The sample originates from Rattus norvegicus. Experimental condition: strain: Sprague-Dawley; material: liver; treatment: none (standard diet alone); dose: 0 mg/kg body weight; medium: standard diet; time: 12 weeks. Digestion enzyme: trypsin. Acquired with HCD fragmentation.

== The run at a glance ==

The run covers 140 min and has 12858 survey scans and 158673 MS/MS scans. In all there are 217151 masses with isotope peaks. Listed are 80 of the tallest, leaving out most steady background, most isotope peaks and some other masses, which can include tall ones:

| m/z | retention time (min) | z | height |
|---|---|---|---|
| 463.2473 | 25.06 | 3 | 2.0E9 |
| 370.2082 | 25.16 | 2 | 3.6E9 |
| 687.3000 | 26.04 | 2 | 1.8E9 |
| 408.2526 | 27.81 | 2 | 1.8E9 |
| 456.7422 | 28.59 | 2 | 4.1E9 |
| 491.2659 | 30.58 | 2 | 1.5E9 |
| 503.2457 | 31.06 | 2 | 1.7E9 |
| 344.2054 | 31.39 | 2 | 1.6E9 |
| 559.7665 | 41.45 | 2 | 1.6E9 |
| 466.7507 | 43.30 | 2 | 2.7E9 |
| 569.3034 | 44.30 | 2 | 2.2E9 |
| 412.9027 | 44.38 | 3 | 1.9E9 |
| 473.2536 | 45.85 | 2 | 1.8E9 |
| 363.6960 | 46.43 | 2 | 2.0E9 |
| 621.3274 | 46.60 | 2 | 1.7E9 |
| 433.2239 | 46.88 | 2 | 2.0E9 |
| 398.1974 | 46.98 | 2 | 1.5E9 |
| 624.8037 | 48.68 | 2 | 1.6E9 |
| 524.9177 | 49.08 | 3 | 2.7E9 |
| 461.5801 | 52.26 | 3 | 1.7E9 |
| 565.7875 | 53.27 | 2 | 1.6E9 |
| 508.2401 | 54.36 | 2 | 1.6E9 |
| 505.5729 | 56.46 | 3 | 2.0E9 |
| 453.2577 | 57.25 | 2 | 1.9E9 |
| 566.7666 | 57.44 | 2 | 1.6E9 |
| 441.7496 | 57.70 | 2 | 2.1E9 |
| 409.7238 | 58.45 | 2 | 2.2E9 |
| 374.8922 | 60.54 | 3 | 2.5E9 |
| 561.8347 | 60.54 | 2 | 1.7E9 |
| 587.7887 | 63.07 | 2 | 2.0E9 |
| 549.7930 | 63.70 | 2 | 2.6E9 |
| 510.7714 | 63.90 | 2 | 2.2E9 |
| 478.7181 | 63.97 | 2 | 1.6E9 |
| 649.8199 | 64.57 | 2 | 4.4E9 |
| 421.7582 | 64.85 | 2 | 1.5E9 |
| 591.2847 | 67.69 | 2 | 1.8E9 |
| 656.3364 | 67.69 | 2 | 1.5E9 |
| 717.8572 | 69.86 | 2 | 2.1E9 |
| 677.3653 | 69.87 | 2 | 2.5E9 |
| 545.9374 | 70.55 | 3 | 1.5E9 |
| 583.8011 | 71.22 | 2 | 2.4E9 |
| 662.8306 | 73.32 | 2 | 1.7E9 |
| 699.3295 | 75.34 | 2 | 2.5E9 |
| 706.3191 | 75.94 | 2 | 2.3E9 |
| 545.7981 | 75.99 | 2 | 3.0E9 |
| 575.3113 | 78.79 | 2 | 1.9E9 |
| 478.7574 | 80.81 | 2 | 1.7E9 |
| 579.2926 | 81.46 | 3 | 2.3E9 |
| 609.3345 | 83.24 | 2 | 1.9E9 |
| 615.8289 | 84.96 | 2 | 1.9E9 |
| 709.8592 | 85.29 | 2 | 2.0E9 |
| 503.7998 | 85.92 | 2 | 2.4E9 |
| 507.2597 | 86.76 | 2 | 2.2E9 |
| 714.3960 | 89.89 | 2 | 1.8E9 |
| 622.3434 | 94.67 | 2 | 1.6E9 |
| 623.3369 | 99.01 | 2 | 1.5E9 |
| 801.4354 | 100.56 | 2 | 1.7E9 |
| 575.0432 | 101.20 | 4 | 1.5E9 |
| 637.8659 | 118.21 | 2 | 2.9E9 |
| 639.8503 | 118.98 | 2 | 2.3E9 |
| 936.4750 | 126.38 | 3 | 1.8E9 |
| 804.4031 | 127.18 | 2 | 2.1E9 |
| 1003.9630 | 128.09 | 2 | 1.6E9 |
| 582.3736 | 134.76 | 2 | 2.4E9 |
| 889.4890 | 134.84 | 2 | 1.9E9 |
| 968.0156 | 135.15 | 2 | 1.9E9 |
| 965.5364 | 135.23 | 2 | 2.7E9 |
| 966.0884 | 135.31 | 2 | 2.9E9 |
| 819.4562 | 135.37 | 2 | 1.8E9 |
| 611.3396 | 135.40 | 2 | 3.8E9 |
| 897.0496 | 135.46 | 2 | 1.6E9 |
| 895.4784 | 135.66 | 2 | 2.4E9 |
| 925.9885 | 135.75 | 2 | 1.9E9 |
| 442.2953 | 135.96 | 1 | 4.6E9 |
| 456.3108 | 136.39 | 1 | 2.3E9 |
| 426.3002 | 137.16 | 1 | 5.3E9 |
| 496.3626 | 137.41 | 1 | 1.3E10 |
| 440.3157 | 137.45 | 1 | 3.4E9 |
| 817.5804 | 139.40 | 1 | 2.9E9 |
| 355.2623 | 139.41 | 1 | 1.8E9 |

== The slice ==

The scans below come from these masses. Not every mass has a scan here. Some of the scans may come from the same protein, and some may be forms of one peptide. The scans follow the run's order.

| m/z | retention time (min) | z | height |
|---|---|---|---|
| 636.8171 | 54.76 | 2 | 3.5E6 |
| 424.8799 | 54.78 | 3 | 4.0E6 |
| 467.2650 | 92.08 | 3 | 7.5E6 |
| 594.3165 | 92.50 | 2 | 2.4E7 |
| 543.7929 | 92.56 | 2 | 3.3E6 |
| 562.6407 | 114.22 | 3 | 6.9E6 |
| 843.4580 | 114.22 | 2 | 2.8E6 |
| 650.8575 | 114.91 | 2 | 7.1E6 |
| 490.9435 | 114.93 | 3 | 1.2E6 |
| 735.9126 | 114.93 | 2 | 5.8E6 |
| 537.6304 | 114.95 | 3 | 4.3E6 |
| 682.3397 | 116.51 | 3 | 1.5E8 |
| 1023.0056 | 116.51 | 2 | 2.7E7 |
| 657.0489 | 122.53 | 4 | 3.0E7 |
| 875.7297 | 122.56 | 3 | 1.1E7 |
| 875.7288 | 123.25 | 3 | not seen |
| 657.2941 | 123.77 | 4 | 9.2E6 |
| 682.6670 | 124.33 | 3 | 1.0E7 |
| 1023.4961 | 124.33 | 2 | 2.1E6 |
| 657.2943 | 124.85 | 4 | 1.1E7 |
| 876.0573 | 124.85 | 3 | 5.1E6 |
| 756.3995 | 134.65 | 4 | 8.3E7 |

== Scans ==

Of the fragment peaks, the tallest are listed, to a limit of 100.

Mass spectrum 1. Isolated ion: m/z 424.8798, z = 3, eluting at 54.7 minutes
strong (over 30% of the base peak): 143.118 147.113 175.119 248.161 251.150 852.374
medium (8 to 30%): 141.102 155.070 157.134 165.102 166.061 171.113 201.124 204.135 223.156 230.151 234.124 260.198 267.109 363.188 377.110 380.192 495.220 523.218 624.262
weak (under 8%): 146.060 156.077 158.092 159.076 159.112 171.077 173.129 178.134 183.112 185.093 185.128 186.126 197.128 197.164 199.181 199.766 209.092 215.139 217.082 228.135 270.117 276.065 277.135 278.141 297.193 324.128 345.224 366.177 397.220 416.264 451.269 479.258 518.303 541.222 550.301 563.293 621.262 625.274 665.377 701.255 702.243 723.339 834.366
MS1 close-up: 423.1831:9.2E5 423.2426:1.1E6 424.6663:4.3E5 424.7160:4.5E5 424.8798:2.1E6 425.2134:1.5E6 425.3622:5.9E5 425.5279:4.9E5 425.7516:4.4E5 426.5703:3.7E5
Call: GLLHEVTC[Carbamidomethyl]DTK 99%
Assignments: 143.118: a(2), 251.150: internal LH, 248.161: y(2), 147.113: y(1), 852.374: y(7), 523.218: y(4), 380.192: internal LHE, 624.262: y(5), 223.156: internal LH-CO, 171.113: b(2), 201.124: internal VT, 230.151: y(2)-H2O, 495.220: y(8)²⁺, 363.188: y(3), 267.109: internal HE, 377.110: internal TC[Carbamidomethyl]D, 834.366: y(7)-H2O, 550.301: b(5), 723.339: y(6), 276.065: internal C[Carbamidomethyl]D, 173.129: internal VT-CO, 479.258: internal LHEV, 217.082: internal DT, 366.177: internal HEV, 183.112: internal VT-H2O

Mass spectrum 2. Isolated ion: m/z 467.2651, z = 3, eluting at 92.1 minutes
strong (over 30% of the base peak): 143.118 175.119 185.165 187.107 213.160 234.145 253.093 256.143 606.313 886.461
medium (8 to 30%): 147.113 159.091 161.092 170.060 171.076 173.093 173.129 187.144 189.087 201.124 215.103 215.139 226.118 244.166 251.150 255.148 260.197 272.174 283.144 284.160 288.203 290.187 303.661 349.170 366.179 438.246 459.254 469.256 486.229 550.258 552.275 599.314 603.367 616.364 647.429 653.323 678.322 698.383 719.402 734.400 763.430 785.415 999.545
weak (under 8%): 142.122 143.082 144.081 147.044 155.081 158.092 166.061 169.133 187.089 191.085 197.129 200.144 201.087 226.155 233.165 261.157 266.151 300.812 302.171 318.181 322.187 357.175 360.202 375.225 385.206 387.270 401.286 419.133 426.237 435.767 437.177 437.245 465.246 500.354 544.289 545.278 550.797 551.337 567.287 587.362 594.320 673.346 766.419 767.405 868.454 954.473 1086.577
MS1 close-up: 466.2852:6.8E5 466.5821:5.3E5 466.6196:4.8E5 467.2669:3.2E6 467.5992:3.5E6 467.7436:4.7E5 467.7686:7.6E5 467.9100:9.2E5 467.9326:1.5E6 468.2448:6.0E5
Call: VLTSLTSVLHDSK 99%
Assignments: 185.165: a(2), 886.461: y(8), 234.145: y(2), 213.160: b(2), 785.415: y(7), 284.160: internal LTS-H2O, 147.113: y(1), 486.229: y(4), 599.314: y(5), 349.170: y(3), 999.545: y(9), 698.383: y(6), 366.179: internal LHD, 302.171: internal LTS, 868.454: y(8)-H2O, 1086.577: y(10), 767.405: y(7)-H2O, 594.320: y(11)²⁺, 465.246: internal VLHD

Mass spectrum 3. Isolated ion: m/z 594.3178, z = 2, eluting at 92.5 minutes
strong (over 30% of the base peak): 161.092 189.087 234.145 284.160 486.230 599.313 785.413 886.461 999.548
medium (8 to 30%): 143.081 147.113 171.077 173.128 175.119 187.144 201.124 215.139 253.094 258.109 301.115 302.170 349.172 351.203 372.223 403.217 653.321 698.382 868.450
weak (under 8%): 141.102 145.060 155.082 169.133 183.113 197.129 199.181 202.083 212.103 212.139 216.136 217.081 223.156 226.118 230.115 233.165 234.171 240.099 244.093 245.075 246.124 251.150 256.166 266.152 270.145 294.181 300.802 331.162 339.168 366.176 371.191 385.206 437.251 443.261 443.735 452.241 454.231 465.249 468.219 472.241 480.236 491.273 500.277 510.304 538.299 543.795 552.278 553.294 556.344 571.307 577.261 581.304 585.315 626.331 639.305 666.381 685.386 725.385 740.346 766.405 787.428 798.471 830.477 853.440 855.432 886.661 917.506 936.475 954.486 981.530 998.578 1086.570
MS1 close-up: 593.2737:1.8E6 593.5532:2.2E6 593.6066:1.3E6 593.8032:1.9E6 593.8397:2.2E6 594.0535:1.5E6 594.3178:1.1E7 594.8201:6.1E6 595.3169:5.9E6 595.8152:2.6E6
Relative to scan 2, the neutral mass is about 212.15 Da lighter. The peaks in common include that scan's y(3), y(4), y(5), y(6), y(7), y(8), y(9) and y(10).
Call: TSLTSVLHDSK 99%
Assignments: 886.461: y(8), 785.413: y(7), 189.087: b(2), 161.092: a(2), 284.160: b(3)-H2O, 486.230: y(4), 234.145: y(2), 599.313: y(5), 999.548: y(9), 173.128: internal SL-CO, 171.077: b(2)-H2O, 349.172: y(3), 698.382: y(6), 147.113: y(1), 215.139: internal LT, 253.094: internal HD, 201.124: internal SL, 187.144: internal LT-CO, 403.217: b(4), 302.170: b(3), 868.450: y(8)-H2O, 954.486: b(9), 1086.570: y(10), 251.150: internal LH, 385.206: b(4)-H2O, 468.219: y(4)-H2O, 500.277: y(9)²⁺, 366.176: internal LHD, 936.475: b(9)-H2O, 216.136: y(2)-H2O, 581.304: y(5)-H2O, 183.113: internal SL-H2O, 981.530: y(9)-H2O, 543.795: y(10)²⁺, 571.307: b(6)-H2O, 197.129: internal LT-H2O, 472.241: b(5)-H2O, 443.735: y(8)²⁺, 437.251: internal SVLH, 491.273: y(9)-H2O²⁺, 585.315: p-H2O²⁺, 223.156: internal LH-CO, 331.162: y(3)-H2O

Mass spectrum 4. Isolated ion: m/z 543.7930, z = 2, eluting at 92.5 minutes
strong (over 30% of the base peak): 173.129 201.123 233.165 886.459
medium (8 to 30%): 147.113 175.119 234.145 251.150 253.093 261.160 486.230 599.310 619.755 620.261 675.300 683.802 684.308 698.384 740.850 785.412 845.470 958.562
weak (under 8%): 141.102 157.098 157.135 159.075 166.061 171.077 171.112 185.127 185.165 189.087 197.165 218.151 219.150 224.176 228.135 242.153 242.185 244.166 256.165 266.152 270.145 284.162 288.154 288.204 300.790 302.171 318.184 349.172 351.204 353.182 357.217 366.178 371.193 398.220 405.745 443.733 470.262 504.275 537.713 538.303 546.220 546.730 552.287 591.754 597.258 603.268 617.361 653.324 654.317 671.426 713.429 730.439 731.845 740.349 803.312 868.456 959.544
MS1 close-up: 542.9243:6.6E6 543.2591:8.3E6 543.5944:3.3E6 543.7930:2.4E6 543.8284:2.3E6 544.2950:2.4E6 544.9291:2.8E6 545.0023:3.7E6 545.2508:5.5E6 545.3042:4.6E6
Compared with scan 3, the neutral mass is about 101.05 Da lighter. Shared peaks include scan 3's y(2), y(3), y(4), y(5), y(6), y(7), y(8) and y(8)²⁺. Moved by the same mass: that scan's b(3) to 201.123 (b(2) here), b(4) to 302.171 (b(3) here).
Call: SLTSVLHDSK 99%
Assignments: 173.129: a(2), 886.459: y(8), 201.123: b(2), 785.412: y(7), 599.310: y(5), 486.230: y(4), 234.145: y(2), 147.113: y(1), 698.384: y(6), 253.093: internal HD, 251.150: internal LH, 349.172: y(3), 366.178: internal LHD, 270.145: internal TSV-H2O, 443.733: y(8)²⁺, 189.087: internal TS, 171.077: internal TS-H2O, 302.171: b(3), 868.456: y(8)-H2O, 371.193: b(4)-H2O, 470.262: b(5)-H2O, 284.162: b(3)-H2O, 288.154: internal TSV

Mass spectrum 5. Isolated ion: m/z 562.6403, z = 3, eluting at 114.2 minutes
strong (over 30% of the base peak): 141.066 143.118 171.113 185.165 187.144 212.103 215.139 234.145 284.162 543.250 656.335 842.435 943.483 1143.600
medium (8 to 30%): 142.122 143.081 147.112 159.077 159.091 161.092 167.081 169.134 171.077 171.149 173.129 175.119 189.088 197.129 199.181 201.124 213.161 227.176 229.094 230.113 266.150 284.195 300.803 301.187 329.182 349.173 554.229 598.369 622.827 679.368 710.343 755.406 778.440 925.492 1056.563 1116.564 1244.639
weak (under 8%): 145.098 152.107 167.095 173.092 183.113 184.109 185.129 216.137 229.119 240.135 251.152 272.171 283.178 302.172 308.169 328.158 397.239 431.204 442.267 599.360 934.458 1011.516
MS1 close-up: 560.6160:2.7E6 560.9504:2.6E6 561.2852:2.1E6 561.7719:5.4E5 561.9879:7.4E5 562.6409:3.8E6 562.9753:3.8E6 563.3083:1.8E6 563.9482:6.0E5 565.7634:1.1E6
Relative to scan 2, this peptide measures about 286.13 Da heavier. Recurring here: scan 2's y(1), y(2) and y(3).
Call: GTAVLTSLTSVLH[Carbamidomethyl]DSK 90%
Assignments: 212.103: b(3)-H2O, 943.483: y(8), 141.066: b(2)-H2O, 842.435: y(7), 143.118: internal AV-CO, 185.165: internal VL-CO, 234.145: y(2), 656.335: y(5), 284.162: internal LTS-H2O, 171.113: internal AV, 543.250: y(4), 1143.600: y(10), 215.139: internal LT, 187.144: internal LT-CO, 230.113: b(3), 147.112: y(1), 1244.639: y(11), 159.077: b(2), 201.124: internal SL, 1056.563: y(9), 755.406: y(6), 173.129: internal SL-CO, 301.187: a(4), 197.129: internal LT-H2O, 349.173: y(3), 213.161: internal VL, 329.182: b(4), 679.368: y(12)²⁺, 622.827: y(11)²⁺, 284.195: internal AVL, 189.088: internal TS, 161.092: internal TS-CO, 171.077: internal TS-H2O, 173.092: internal TA, 302.172: internal LTS, 183.113: internal SL-H2O, 442.267: b(5), 216.137: y(2)-H2O, 145.098: internal TA-CO, 308.169: internal LH[Carbamidomethyl]

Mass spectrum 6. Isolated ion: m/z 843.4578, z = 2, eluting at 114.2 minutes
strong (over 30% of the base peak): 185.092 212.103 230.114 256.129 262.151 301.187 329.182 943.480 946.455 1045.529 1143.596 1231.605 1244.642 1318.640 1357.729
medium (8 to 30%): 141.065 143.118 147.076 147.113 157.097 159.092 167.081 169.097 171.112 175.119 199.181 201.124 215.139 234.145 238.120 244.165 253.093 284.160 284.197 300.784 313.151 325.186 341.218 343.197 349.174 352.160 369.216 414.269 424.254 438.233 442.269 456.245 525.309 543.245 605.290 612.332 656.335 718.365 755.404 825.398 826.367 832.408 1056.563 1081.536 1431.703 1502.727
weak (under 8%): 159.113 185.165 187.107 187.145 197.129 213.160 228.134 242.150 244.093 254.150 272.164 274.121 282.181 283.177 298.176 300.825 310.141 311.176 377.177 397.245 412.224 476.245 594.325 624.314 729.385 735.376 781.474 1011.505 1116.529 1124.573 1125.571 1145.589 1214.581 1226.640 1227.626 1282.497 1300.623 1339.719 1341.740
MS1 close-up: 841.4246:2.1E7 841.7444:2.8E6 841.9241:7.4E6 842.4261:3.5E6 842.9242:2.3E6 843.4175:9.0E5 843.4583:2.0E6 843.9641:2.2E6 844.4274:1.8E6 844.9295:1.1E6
The same neutral mass as scan 5, at another charge and at about the same time. Shared peaks include scan 5's y(3), y(4), y(5), y(6), y(8), y(9), y(10) and y(11).
Call: GTAVLTSLTSVLH[Carbamidomethyl]DSK 75%
Assignments: 1244.642: y(11), 212.103: b(3)-H2O, 1143.596: y(10), 1357.729: y(12), 329.182: b(4), 943.480: y(8), 230.114: b(3), 301.187: a(4), 543.245: y(4), 1056.563: y(9), 656.335: y(5), 234.145: y(2), 414.269: a(5), 147.113: y(1), 141.065: b(2)-H2O, 825.398: y(7)-NH3, 755.404: y(6), 424.254: b(5)-H2O, 525.309: b(6)-H2O, 612.332: b(7)-H2O, 349.174: y(3), 442.269: b(5), 284.197: internal AVL, 1226.640: y(11)-H2O, 1339.719: y(12)-H2O, 311.176: b(4)-H2O, 1227.626: y(11)-NH3

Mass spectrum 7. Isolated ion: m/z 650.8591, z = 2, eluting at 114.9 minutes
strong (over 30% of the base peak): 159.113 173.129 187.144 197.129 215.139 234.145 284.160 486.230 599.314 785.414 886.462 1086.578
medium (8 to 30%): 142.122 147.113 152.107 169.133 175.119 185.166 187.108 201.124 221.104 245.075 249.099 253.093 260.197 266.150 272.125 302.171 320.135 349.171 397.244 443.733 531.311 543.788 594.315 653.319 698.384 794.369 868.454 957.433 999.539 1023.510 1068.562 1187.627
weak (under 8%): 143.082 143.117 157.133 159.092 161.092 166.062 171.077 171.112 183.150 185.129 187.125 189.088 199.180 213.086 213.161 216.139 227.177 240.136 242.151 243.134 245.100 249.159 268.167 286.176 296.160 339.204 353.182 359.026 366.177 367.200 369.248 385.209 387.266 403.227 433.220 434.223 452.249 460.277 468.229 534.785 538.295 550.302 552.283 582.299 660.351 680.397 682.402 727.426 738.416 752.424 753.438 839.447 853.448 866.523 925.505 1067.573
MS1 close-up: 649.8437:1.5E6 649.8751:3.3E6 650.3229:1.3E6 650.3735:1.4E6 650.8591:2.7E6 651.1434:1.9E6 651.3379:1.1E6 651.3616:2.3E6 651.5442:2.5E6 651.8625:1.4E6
Compared with scan 2, the neutral mass is about 99.07 Da lighter. Recurring here: scan 2's y(4), y(5), y(6), y(7), y(8), y(9), y(10) and y(11)²⁺.
Call: LTSLTSVLHDSK 99%
Assignments: 886.462: y(8), 1086.578: y(10), 284.160: b(3)-H2O, 187.144: a(2), 785.414: y(7), 486.230: y(4), 215.139: b(2), 173.129: internal SL-CO, 159.113: internal SV-CO, 197.129: b(2)-H2O, 599.314: y(5), 234.145: y(2), 147.113: y(1), 999.539: y(9), 349.171: y(3), 302.171: b(3), 698.384: y(6), 201.124: internal SL, 1187.627: y(11), 185.166: internal VL-CO, 253.093: internal HD, 187.108: internal SV, 868.454: y(8)-H2O, 1068.562: y(10)-H2O, 543.788: y(10)²⁺, 594.315: y(11)²⁺, 443.733: y(8)²⁺, 397.244: b(4)-H2O, 213.161: internal VL, 189.088: internal TS, 171.077: internal TS-H2O, 366.177: internal LHD, 534.785: y(10)-H2O²⁺, 1067.573: b(10), 161.092: internal TS-CO

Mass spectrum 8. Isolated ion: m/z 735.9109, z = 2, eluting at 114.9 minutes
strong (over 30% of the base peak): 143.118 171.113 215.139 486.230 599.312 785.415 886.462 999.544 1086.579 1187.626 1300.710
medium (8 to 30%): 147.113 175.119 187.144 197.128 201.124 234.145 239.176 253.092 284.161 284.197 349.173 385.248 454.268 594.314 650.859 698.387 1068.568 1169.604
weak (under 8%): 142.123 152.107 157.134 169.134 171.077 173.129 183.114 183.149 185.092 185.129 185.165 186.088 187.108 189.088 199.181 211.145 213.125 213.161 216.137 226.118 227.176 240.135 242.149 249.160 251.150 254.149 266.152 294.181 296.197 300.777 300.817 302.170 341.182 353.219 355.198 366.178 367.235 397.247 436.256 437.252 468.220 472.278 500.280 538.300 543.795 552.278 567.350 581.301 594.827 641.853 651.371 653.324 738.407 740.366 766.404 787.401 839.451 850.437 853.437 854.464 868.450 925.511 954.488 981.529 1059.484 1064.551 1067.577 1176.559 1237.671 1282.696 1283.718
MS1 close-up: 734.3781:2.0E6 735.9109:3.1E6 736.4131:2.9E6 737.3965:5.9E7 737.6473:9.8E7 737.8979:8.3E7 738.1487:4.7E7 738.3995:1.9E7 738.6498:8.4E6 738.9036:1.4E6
Compared with scan 2, the neutral mass is about 71.03 Da heavier. The peaks in common include that scan's y(4), y(5), y(6), y(7), y(8), y(9), y(10) and y(11)²⁺. Moved by the same mass: scan 2's b(2) to 284.197 (b(3) here).
Call: AVLTSLTSVLHDSK 99%
Assignments: 171.113: b(2), 886.462: y(8), 1086.579: y(10), 1187.626: y(11), 143.118: a(2), 486.230: y(4), 785.415: y(7), 999.544: y(9), 599.312: y(5), 1300.710: y(12), 215.139: internal LT, 284.197: b(3), 234.145: y(2), 284.161: internal LTS-H2O, 349.173: y(3), 454.268: b(5)-H2O, 698.387: y(6), 187.144: internal LT-CO, 385.248: b(4), 147.113: y(1), 253.092: internal HD, 197.128: internal LT-H2O, 1169.604: y(11)-H2O, 201.124: internal SL, 1068.568: y(10)-H2O, 650.859: y(12)²⁺, 594.314: y(11)²⁺, 302.170: internal LTS, 868.450: y(8)-H2O, 367.235: b(4)-H2O, 567.350: b(6)-H2O, 543.795: y(10)²⁺, 173.129: internal SL-CO, 185.165: internal VL-CO, 1282.696: y(12)-H2O, 981.529: y(9)-H2O, 468.220: y(4)-H2O, 189.088: internal TS, 641.853: y(12)-H2O²⁺, 213.161: internal VL, 472.278: b(5), 1237.671: b(12), 366.178: internal LHD, 581.301: y(5)-H2O, 171.077: internal TS-H2O, 187.108: internal SV, 437.252: internal SVLH, 500.280: y(9)²⁺, 216.137: y(2)-H2O, 183.114: internal SL-H2O, 251.150: internal LH

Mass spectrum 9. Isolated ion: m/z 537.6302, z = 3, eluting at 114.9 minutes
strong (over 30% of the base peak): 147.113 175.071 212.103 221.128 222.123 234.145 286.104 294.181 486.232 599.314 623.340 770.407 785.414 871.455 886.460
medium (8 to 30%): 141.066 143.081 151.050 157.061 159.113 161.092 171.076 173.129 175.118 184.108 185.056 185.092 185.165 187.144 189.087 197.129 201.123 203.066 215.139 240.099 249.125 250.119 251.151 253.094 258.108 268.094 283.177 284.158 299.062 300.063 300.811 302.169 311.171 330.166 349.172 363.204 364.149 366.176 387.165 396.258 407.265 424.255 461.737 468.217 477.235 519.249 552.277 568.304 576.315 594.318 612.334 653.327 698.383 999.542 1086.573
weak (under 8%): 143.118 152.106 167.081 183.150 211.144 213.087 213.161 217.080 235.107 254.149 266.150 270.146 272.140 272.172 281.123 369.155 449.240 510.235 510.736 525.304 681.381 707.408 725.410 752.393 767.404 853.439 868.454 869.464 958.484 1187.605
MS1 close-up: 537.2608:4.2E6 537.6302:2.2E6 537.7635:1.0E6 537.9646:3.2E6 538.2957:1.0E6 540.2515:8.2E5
Relative to scan 5, this peptide measures about 75.03 Da lighter. Recurring here: that scan's y(1), y(2) and y(3).
Call: GT[Dehydrated]AVLTSLTSVLHDSK 85%
Assignments: 886.460: y(8), 785.414: y(7), 234.145: y(2), 599.314: y(5), 147.113: y(1), 486.232: y(4), 212.103: b(3), 184.108: a(3), 349.172: y(3), 594.318: y(11)²⁺, 698.383: y(6), 141.066: b(2), 284.158: internal LTS-H2O, 311.171: b(4), 1086.573: y(10), 999.542: y(9), 424.255: b(5), 366.176: internal LHD, 283.177: a(4), 612.334: b(7), 468.217: y(4)-H2O, 302.169: internal LTS, 396.258: a(5), 707.408: b(8)-H2O, 869.464: y(8)-H2O 13C, 235.107: y(4)-NH3²⁺, 868.454: y(8)-H2O, 525.304: b(6), 767.404: y(7)-H2O, 254.149: internal T[Dehydrated]AV

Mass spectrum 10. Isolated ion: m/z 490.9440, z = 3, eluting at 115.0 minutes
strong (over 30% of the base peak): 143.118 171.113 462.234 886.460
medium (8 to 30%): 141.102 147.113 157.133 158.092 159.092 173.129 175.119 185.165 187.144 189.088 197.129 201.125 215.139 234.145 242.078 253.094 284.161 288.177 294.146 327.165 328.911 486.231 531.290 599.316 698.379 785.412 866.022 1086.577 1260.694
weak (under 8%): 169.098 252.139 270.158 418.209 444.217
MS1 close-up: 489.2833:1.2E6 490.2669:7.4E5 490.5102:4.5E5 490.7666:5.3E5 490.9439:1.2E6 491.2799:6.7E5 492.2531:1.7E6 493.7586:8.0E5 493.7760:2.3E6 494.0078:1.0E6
The same neutral mass as scan 8, in a different charge state and at about the same time. Recurring here: that scan's y(1), y(2), y(4), y(5), y(6), y(7), y(8) and y(10).
Call: AVLTSLTSVLHDSK 99%
Assignments: 143.118: a(2), 171.113: b(2), 886.460: y(8), 785.412: y(7), 173.129: internal SL-CO, 187.144: internal LT-CO, 215.139: internal LT, 486.231: y(4), 234.145: y(2), 1086.577: y(10), 147.113: y(1), 197.129: internal LT-H2O, 201.125: internal SL, 189.088: internal TS, 599.316: y(5), 698.379: y(6), 253.094: internal HD

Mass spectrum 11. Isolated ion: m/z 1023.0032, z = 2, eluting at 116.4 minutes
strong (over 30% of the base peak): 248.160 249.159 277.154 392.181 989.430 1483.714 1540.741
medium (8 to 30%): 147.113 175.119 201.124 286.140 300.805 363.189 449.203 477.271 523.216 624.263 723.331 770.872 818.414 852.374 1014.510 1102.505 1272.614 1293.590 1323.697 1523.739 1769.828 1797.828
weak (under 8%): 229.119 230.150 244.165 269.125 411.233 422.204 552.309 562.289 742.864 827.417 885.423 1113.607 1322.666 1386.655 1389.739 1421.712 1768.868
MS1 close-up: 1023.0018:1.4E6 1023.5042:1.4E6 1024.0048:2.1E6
Against scan 1, the neutral mass is about 772.37 Da heavier. Recurring here: scan 1's y(1), y(2), y(3), y(4), y(5), y(6) and y(7). Moved by the same mass: scan 1's b(5) to 1322.666 (b(12) here).
Call: YIDIGPNGLLHEVTC[Carbamidomethyl]DTK 99%
Assignments: 392.181: b(3), 1540.741: y(14), 249.159: a(2), 248.160: y(2), 1483.714: y(13), 989.430: y(8), 277.154: b(2), 624.263: y(5), 852.374: y(7), 1102.505: y(9), 1272.614: y(11), 201.124: internal VT, 723.331: y(6), 1797.828: b(16), 523.216: y(4), 286.140: internal DIG, 147.113: y(1), 770.872: y(14)²⁺, 818.414: y(15)-H2O²⁺, 363.189: y(3), 827.417: y(15)²⁺, 1386.655: y(12), 1322.666: b(12), 229.119: internal ID, 562.289: b(5), 1768.868: y(16), 269.125: internal GPN, 230.150: y(2)-H2O

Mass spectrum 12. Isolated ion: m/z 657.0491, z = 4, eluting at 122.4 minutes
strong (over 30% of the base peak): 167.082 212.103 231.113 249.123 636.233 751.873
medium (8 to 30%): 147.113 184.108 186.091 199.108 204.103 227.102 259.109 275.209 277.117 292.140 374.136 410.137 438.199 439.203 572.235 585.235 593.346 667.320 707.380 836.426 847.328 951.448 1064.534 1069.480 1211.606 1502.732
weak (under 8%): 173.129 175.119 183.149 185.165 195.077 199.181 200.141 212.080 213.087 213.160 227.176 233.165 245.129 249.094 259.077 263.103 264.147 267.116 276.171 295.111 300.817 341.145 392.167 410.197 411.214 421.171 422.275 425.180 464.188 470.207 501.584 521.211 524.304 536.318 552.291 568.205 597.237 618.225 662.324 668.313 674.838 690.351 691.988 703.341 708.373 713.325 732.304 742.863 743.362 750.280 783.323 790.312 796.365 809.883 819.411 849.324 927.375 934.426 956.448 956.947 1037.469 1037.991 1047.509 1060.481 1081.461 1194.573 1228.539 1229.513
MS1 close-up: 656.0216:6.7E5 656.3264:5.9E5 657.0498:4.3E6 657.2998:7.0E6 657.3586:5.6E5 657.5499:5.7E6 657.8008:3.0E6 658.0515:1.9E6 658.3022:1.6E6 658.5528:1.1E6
Call: EFPNPEM[Oxidation]FDPGHFLDENGNFKK 99%
Assignments: 249.123: a(2), 636.233: internal PEM[Oxidation]FD, 751.873: y(13)²⁺, 1064.534: y(9), 1211.606: y(10), 951.448: y(8), 374.136: internal PEM[Oxidation], 585.235: internal PNPEM[Oxidation], 292.140: internal PGH, 147.113: y(1), 593.346: y(5), 277.117: b(2), 1502.732: y(13), 836.426: y(7), 667.320: internal PGHFLD, 275.209: y(2), 259.109: b(2)-H2O, 438.199: internal PNPE, 410.137: internal M[Oxidation]FD, 707.380: y(6), 1069.480: y(18)²⁺, 501.584: y(13)³⁺, 674.838: y(11)²⁺, 732.304: internal PNPEM[Oxidation]F, 703.341: y(12)²⁺, 1194.573: y(10)-NH3, 713.325: y(18)³⁺, 743.362: y(13)-NH3²⁺, 552.291: internal PGHFL, 536.318: y(4), 422.275: y(3), 742.863: y(13)-H2O²⁺, 956.947: y(16)²⁺ 13C, 470.207: b(4)-H2O, 410.197: y(7)-NH3²⁺, 1047.509: y(9)-NH3, 690.351: y(6)-NH3, 934.426: y(8)-NH3, 1060.481: y(18)-H2O²⁺, 341.145: internal NPE, 956.448: y(16)²⁺, 819.411: y(7)-NH3

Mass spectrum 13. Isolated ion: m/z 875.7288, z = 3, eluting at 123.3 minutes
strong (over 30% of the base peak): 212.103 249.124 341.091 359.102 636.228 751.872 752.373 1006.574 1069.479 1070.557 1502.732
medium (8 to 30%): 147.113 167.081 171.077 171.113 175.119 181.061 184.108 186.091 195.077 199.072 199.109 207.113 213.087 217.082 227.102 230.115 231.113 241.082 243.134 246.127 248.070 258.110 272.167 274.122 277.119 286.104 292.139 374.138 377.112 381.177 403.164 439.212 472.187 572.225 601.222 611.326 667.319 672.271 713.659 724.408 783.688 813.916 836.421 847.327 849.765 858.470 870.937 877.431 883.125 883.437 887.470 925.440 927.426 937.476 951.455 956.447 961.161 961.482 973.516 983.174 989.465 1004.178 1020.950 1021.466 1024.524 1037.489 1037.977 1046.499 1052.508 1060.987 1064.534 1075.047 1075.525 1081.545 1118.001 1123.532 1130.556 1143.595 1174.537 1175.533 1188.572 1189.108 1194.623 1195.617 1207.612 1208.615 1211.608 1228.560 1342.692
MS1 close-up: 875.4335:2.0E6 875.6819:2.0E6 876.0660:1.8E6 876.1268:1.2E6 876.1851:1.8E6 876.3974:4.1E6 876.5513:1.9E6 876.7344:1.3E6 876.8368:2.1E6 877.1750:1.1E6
The same neutral mass as scan 12, at another charge. Recurring here: that scan's y(7), y(8), y(9), y(10), y(13), y(13)²⁺, y(16)²⁺ and y(18)²⁺.
Call: EFPNPEM[Oxidation]FDPGHFLDENGNFKK 90%
Assignments: 249.124: a(2), 752.373: y(13)²⁺ 13C, 1069.479: y(18)²⁺, 1502.732: y(13), 751.872: y(13)²⁺, 1064.534: y(9), 1211.608: y(10), 836.421: y(7), 783.688: y(20)³⁺, 147.113: y(1), 951.455: y(8), 956.447: y(16)²⁺, 1118.001: y(19)-NH3²⁺, 1037.489: y(18)-CH4SO²⁺, 277.119: b(2), 1020.950: y(17)²⁺, 1060.987: y(18)-NH3²⁺

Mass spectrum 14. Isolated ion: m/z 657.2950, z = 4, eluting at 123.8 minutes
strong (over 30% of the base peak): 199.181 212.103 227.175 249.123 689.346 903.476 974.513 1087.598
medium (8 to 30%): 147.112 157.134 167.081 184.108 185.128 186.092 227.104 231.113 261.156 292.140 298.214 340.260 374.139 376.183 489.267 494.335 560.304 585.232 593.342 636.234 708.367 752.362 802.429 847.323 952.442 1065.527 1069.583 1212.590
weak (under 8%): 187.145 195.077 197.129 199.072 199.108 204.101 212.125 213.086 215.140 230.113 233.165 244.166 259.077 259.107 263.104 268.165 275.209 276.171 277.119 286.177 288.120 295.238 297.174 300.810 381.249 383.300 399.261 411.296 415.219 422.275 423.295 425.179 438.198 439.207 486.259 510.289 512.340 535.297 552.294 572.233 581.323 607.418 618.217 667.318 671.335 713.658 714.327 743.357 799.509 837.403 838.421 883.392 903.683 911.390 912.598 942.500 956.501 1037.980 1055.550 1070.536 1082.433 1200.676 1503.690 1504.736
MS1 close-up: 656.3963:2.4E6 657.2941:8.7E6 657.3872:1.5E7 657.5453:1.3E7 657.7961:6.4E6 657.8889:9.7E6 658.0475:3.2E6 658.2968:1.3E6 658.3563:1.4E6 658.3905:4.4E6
Relative to scan 12, this peptide measures about 0.98 Da heavier. Recurring here: that scan's b(2), y(1), y(2), y(3) and y(5). Shifted by that mass: scan 12's y(6) to 708.367, y(7) to 837.403, y(8) to 952.442, y(9) to 1065.527, y(10) to 1212.590.
Call: EFPNPEM[Oxidation]FDPGHFLDEN[Deamidated]GNFKK 80%
Assignments: 249.123: a(2), 752.362: y(13)²⁺, 593.342: y(5), 708.367: y(6), 1212.590: y(10), 1065.527: y(9), 952.442: y(8), 147.112: y(1), 277.119: b(2), 837.403: y(7), 259.107: b(2)-H2O, 275.209: y(2), 422.275: y(3), 713.658: y(18)³⁺, 743.357: y(13)-H2O²⁺, 297.174: y(5)²⁺

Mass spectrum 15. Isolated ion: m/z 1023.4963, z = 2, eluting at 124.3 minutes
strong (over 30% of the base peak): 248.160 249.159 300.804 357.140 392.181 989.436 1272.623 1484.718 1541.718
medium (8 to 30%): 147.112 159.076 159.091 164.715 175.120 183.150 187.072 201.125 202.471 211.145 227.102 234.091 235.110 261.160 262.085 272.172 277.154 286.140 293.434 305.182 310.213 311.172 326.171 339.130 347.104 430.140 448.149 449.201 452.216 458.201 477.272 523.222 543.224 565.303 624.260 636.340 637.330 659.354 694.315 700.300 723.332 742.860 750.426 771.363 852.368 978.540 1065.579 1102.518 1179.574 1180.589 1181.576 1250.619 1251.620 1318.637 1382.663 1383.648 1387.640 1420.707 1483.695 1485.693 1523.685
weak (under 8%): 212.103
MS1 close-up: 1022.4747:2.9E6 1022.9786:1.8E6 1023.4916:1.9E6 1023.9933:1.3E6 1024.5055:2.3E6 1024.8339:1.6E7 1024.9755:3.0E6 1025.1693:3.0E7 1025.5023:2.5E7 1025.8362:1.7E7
Against scan 11, this peptide measures about 0.99 Da heavier. Recurring here: scan 11's y(2), y(4), y(5), y(6), y(7), y(8), y(9) and y(11). Moved by the same mass, divided by the ion's charge: scan 11's y(12) to 1387.640, y(13) to 1484.718, y(14) to 1541.718, y(14)²⁺ to 771.363.
Call: YIDIGPN[Deamidated]GLLHEVTC[Carbamidomethyl]DTK 98%
Assignments: 392.181: b(3), 1484.718: y(13), 1541.718: y(14), 249.159: a(2), 248.160: y(2), 1272.623: y(11), 989.436: y(8), 771.363: y(14)²⁺, 1387.640: y(12), 624.260: y(5), 852.368: y(7), 1102.518: y(9), 147.112: y(1), 201.125: internal VT, 277.154: b(2), 723.332: y(6), 523.222: y(4), 286.140: internal DIG, 742.860: y(13)²⁺, 262.085: internal TC[Carbamidomethyl], 234.091: internal TC[Carbamidomethyl]-CO

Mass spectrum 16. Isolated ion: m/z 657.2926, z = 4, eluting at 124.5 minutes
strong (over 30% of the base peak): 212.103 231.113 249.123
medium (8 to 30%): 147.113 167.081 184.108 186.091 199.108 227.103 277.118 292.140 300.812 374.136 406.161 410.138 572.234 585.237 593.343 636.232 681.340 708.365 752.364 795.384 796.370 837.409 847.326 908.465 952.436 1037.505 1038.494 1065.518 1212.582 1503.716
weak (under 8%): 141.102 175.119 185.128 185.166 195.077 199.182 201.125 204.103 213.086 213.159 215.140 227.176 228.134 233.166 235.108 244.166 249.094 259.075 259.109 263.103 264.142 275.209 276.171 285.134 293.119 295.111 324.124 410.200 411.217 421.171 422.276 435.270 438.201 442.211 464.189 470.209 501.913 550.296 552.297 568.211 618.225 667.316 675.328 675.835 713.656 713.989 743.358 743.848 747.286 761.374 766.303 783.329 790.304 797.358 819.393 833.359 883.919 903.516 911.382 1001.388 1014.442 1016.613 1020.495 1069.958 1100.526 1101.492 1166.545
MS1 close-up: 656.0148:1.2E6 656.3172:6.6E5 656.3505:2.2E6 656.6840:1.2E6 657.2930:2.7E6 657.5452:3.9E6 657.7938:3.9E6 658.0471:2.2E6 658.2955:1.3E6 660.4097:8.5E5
Compared with scan 12, this peptide measures about 0.97 Da heavier. Recurring here: that scan's b(2), y(1), y(2), y(3) and y(5). Moved by the same mass: scan 12's y(6) to 708.365, y(7) to 837.409, y(8) to 952.436, y(9) to 1065.518, y(10) to 1212.582.
Call: EFPNPEM[Oxidation]FDPGHFLDEN[Deamidated]GNFKK 95%
Assignments: 249.123: a(2), 636.232: internal PEM[Oxidation]FD, 277.118: b(2), 752.364: y(13)²⁺, 1212.582: y(10), 1065.518: y(9), 593.343: y(5), 952.436: y(8), 374.136: internal PEM[Oxidation], 147.113: y(1), 585.237: internal PNPEM[Oxidation], 292.140: internal PGH, 1503.716: y(13), 837.409: y(7), 708.365: y(6), 410.138: internal M[Oxidation]FD, 438.201: internal PNPE, 275.209: y(2), 259.109: b(2)-H2O, 667.316: internal PGHFLD, 422.276: y(3), 743.358: y(13)-H2O²⁺, 713.989: y(18)³⁺ 13C, 675.835: y(11)²⁺ 13C, 470.209: b(4)-H2O, 410.200: y(7)-H2O²⁺, 675.328: y(11)²⁺, 713.656: y(18)³⁺, 743.848: y(13)-NH3²⁺, 819.393: y(7)-H2O, 501.913: y(13)³⁺

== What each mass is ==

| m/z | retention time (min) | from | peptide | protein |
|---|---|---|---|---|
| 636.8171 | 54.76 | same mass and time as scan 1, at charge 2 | GLLHEVTC[Carbamidomethyl]DTK | Cyp2c13 (or a close relative) |
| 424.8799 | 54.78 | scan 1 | GLLHEVTC[Carbamidomethyl]DTK | Cyp2c13 (or a close relative) |
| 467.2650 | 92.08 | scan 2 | VLTSLTSVLHDSK | Cyp2c13 (or a close relative) |
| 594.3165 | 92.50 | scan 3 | TSLTSVLHDSK | Cyp2c13 (or a close relative) |
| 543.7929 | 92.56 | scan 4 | SLTSVLHDSK | Cyp2c13 (or a close relative) |
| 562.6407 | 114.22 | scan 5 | GTAVLTSLTSVLH[Carbamidomethyl]DSK | Cyp2c13 |
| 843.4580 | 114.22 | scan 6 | GTAVLTSLTSVLH[Carbamidomethyl]DSK (uncertain) | Cyp2c13, if the peptide is right |
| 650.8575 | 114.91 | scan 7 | LTSLTSVLHDSK | Cyp2c13 (or a close relative) |
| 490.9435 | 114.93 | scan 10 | AVLTSLTSVLHDSK | Cyp2c13 |
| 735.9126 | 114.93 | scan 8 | AVLTSLTSVLHDSK | Cyp2c13 |
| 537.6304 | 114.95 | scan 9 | GT[Dehydrated]AVLTSLTSVLHDSK | Cyp2c13 |
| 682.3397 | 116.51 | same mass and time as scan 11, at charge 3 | YIDIGPNGLLHEVTC[Carbamidomethyl]DTK | Cyp2c13 |
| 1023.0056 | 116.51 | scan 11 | YIDIGPNGLLHEVTC[Carbamidomethyl]DTK | Cyp2c13 |
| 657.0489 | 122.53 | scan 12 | EFPNPEM[Oxidation]FDPGHFLDENGNFKK | Cyp2c13 (or a close relative) |
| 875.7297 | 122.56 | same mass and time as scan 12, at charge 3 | EFPNPEM[Oxidation]FDPGHFLDENGNFKK | Cyp2c13 (or a close relative) |
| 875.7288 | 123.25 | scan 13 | EFPNPEM[Oxidation]FDPGHFLDENGNFKK | Cyp2c13 (or a close relative) |
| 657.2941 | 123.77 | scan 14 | EFPNPEM[Oxidation]FDPGHFLDEN[Deamidated]GNFKK (uncertain) | Cyp2c13 (or a close relative), if the peptide is right |
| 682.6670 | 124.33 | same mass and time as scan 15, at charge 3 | YIDIGPN[Deamidated]GLLHEVTC[Carbamidomethyl]DTK | Cyp2c13 |
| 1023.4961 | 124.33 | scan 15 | YIDIGPN[Deamidated]GLLHEVTC[Carbamidomethyl]DTK | Cyp2c13 |
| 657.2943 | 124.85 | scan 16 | EFPNPEM[Oxidation]FDPGHFLDEN[Deamidated]GNFKK | Cyp2c13 (or a close relative) |
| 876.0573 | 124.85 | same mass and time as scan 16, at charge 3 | EFPNPEM[Oxidation]FDPGHFLDEN[Deamidated]GNFKK | Cyp2c13 (or a close relative) |
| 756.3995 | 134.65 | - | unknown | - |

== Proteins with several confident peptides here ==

- Scans 1, 2, 3, 4, 5, 7, 8, 9, 10, 11, 12, 13, 15 and 16: 9 peptides of Cytochrome P450 2C13, male-specific (Cyp2c13, P20814). These scans cover residues 358-375 and 384-421 of its 490 residues. 6 of the peptides could also come from a close relative. Scans 6 and 14 may belong here too.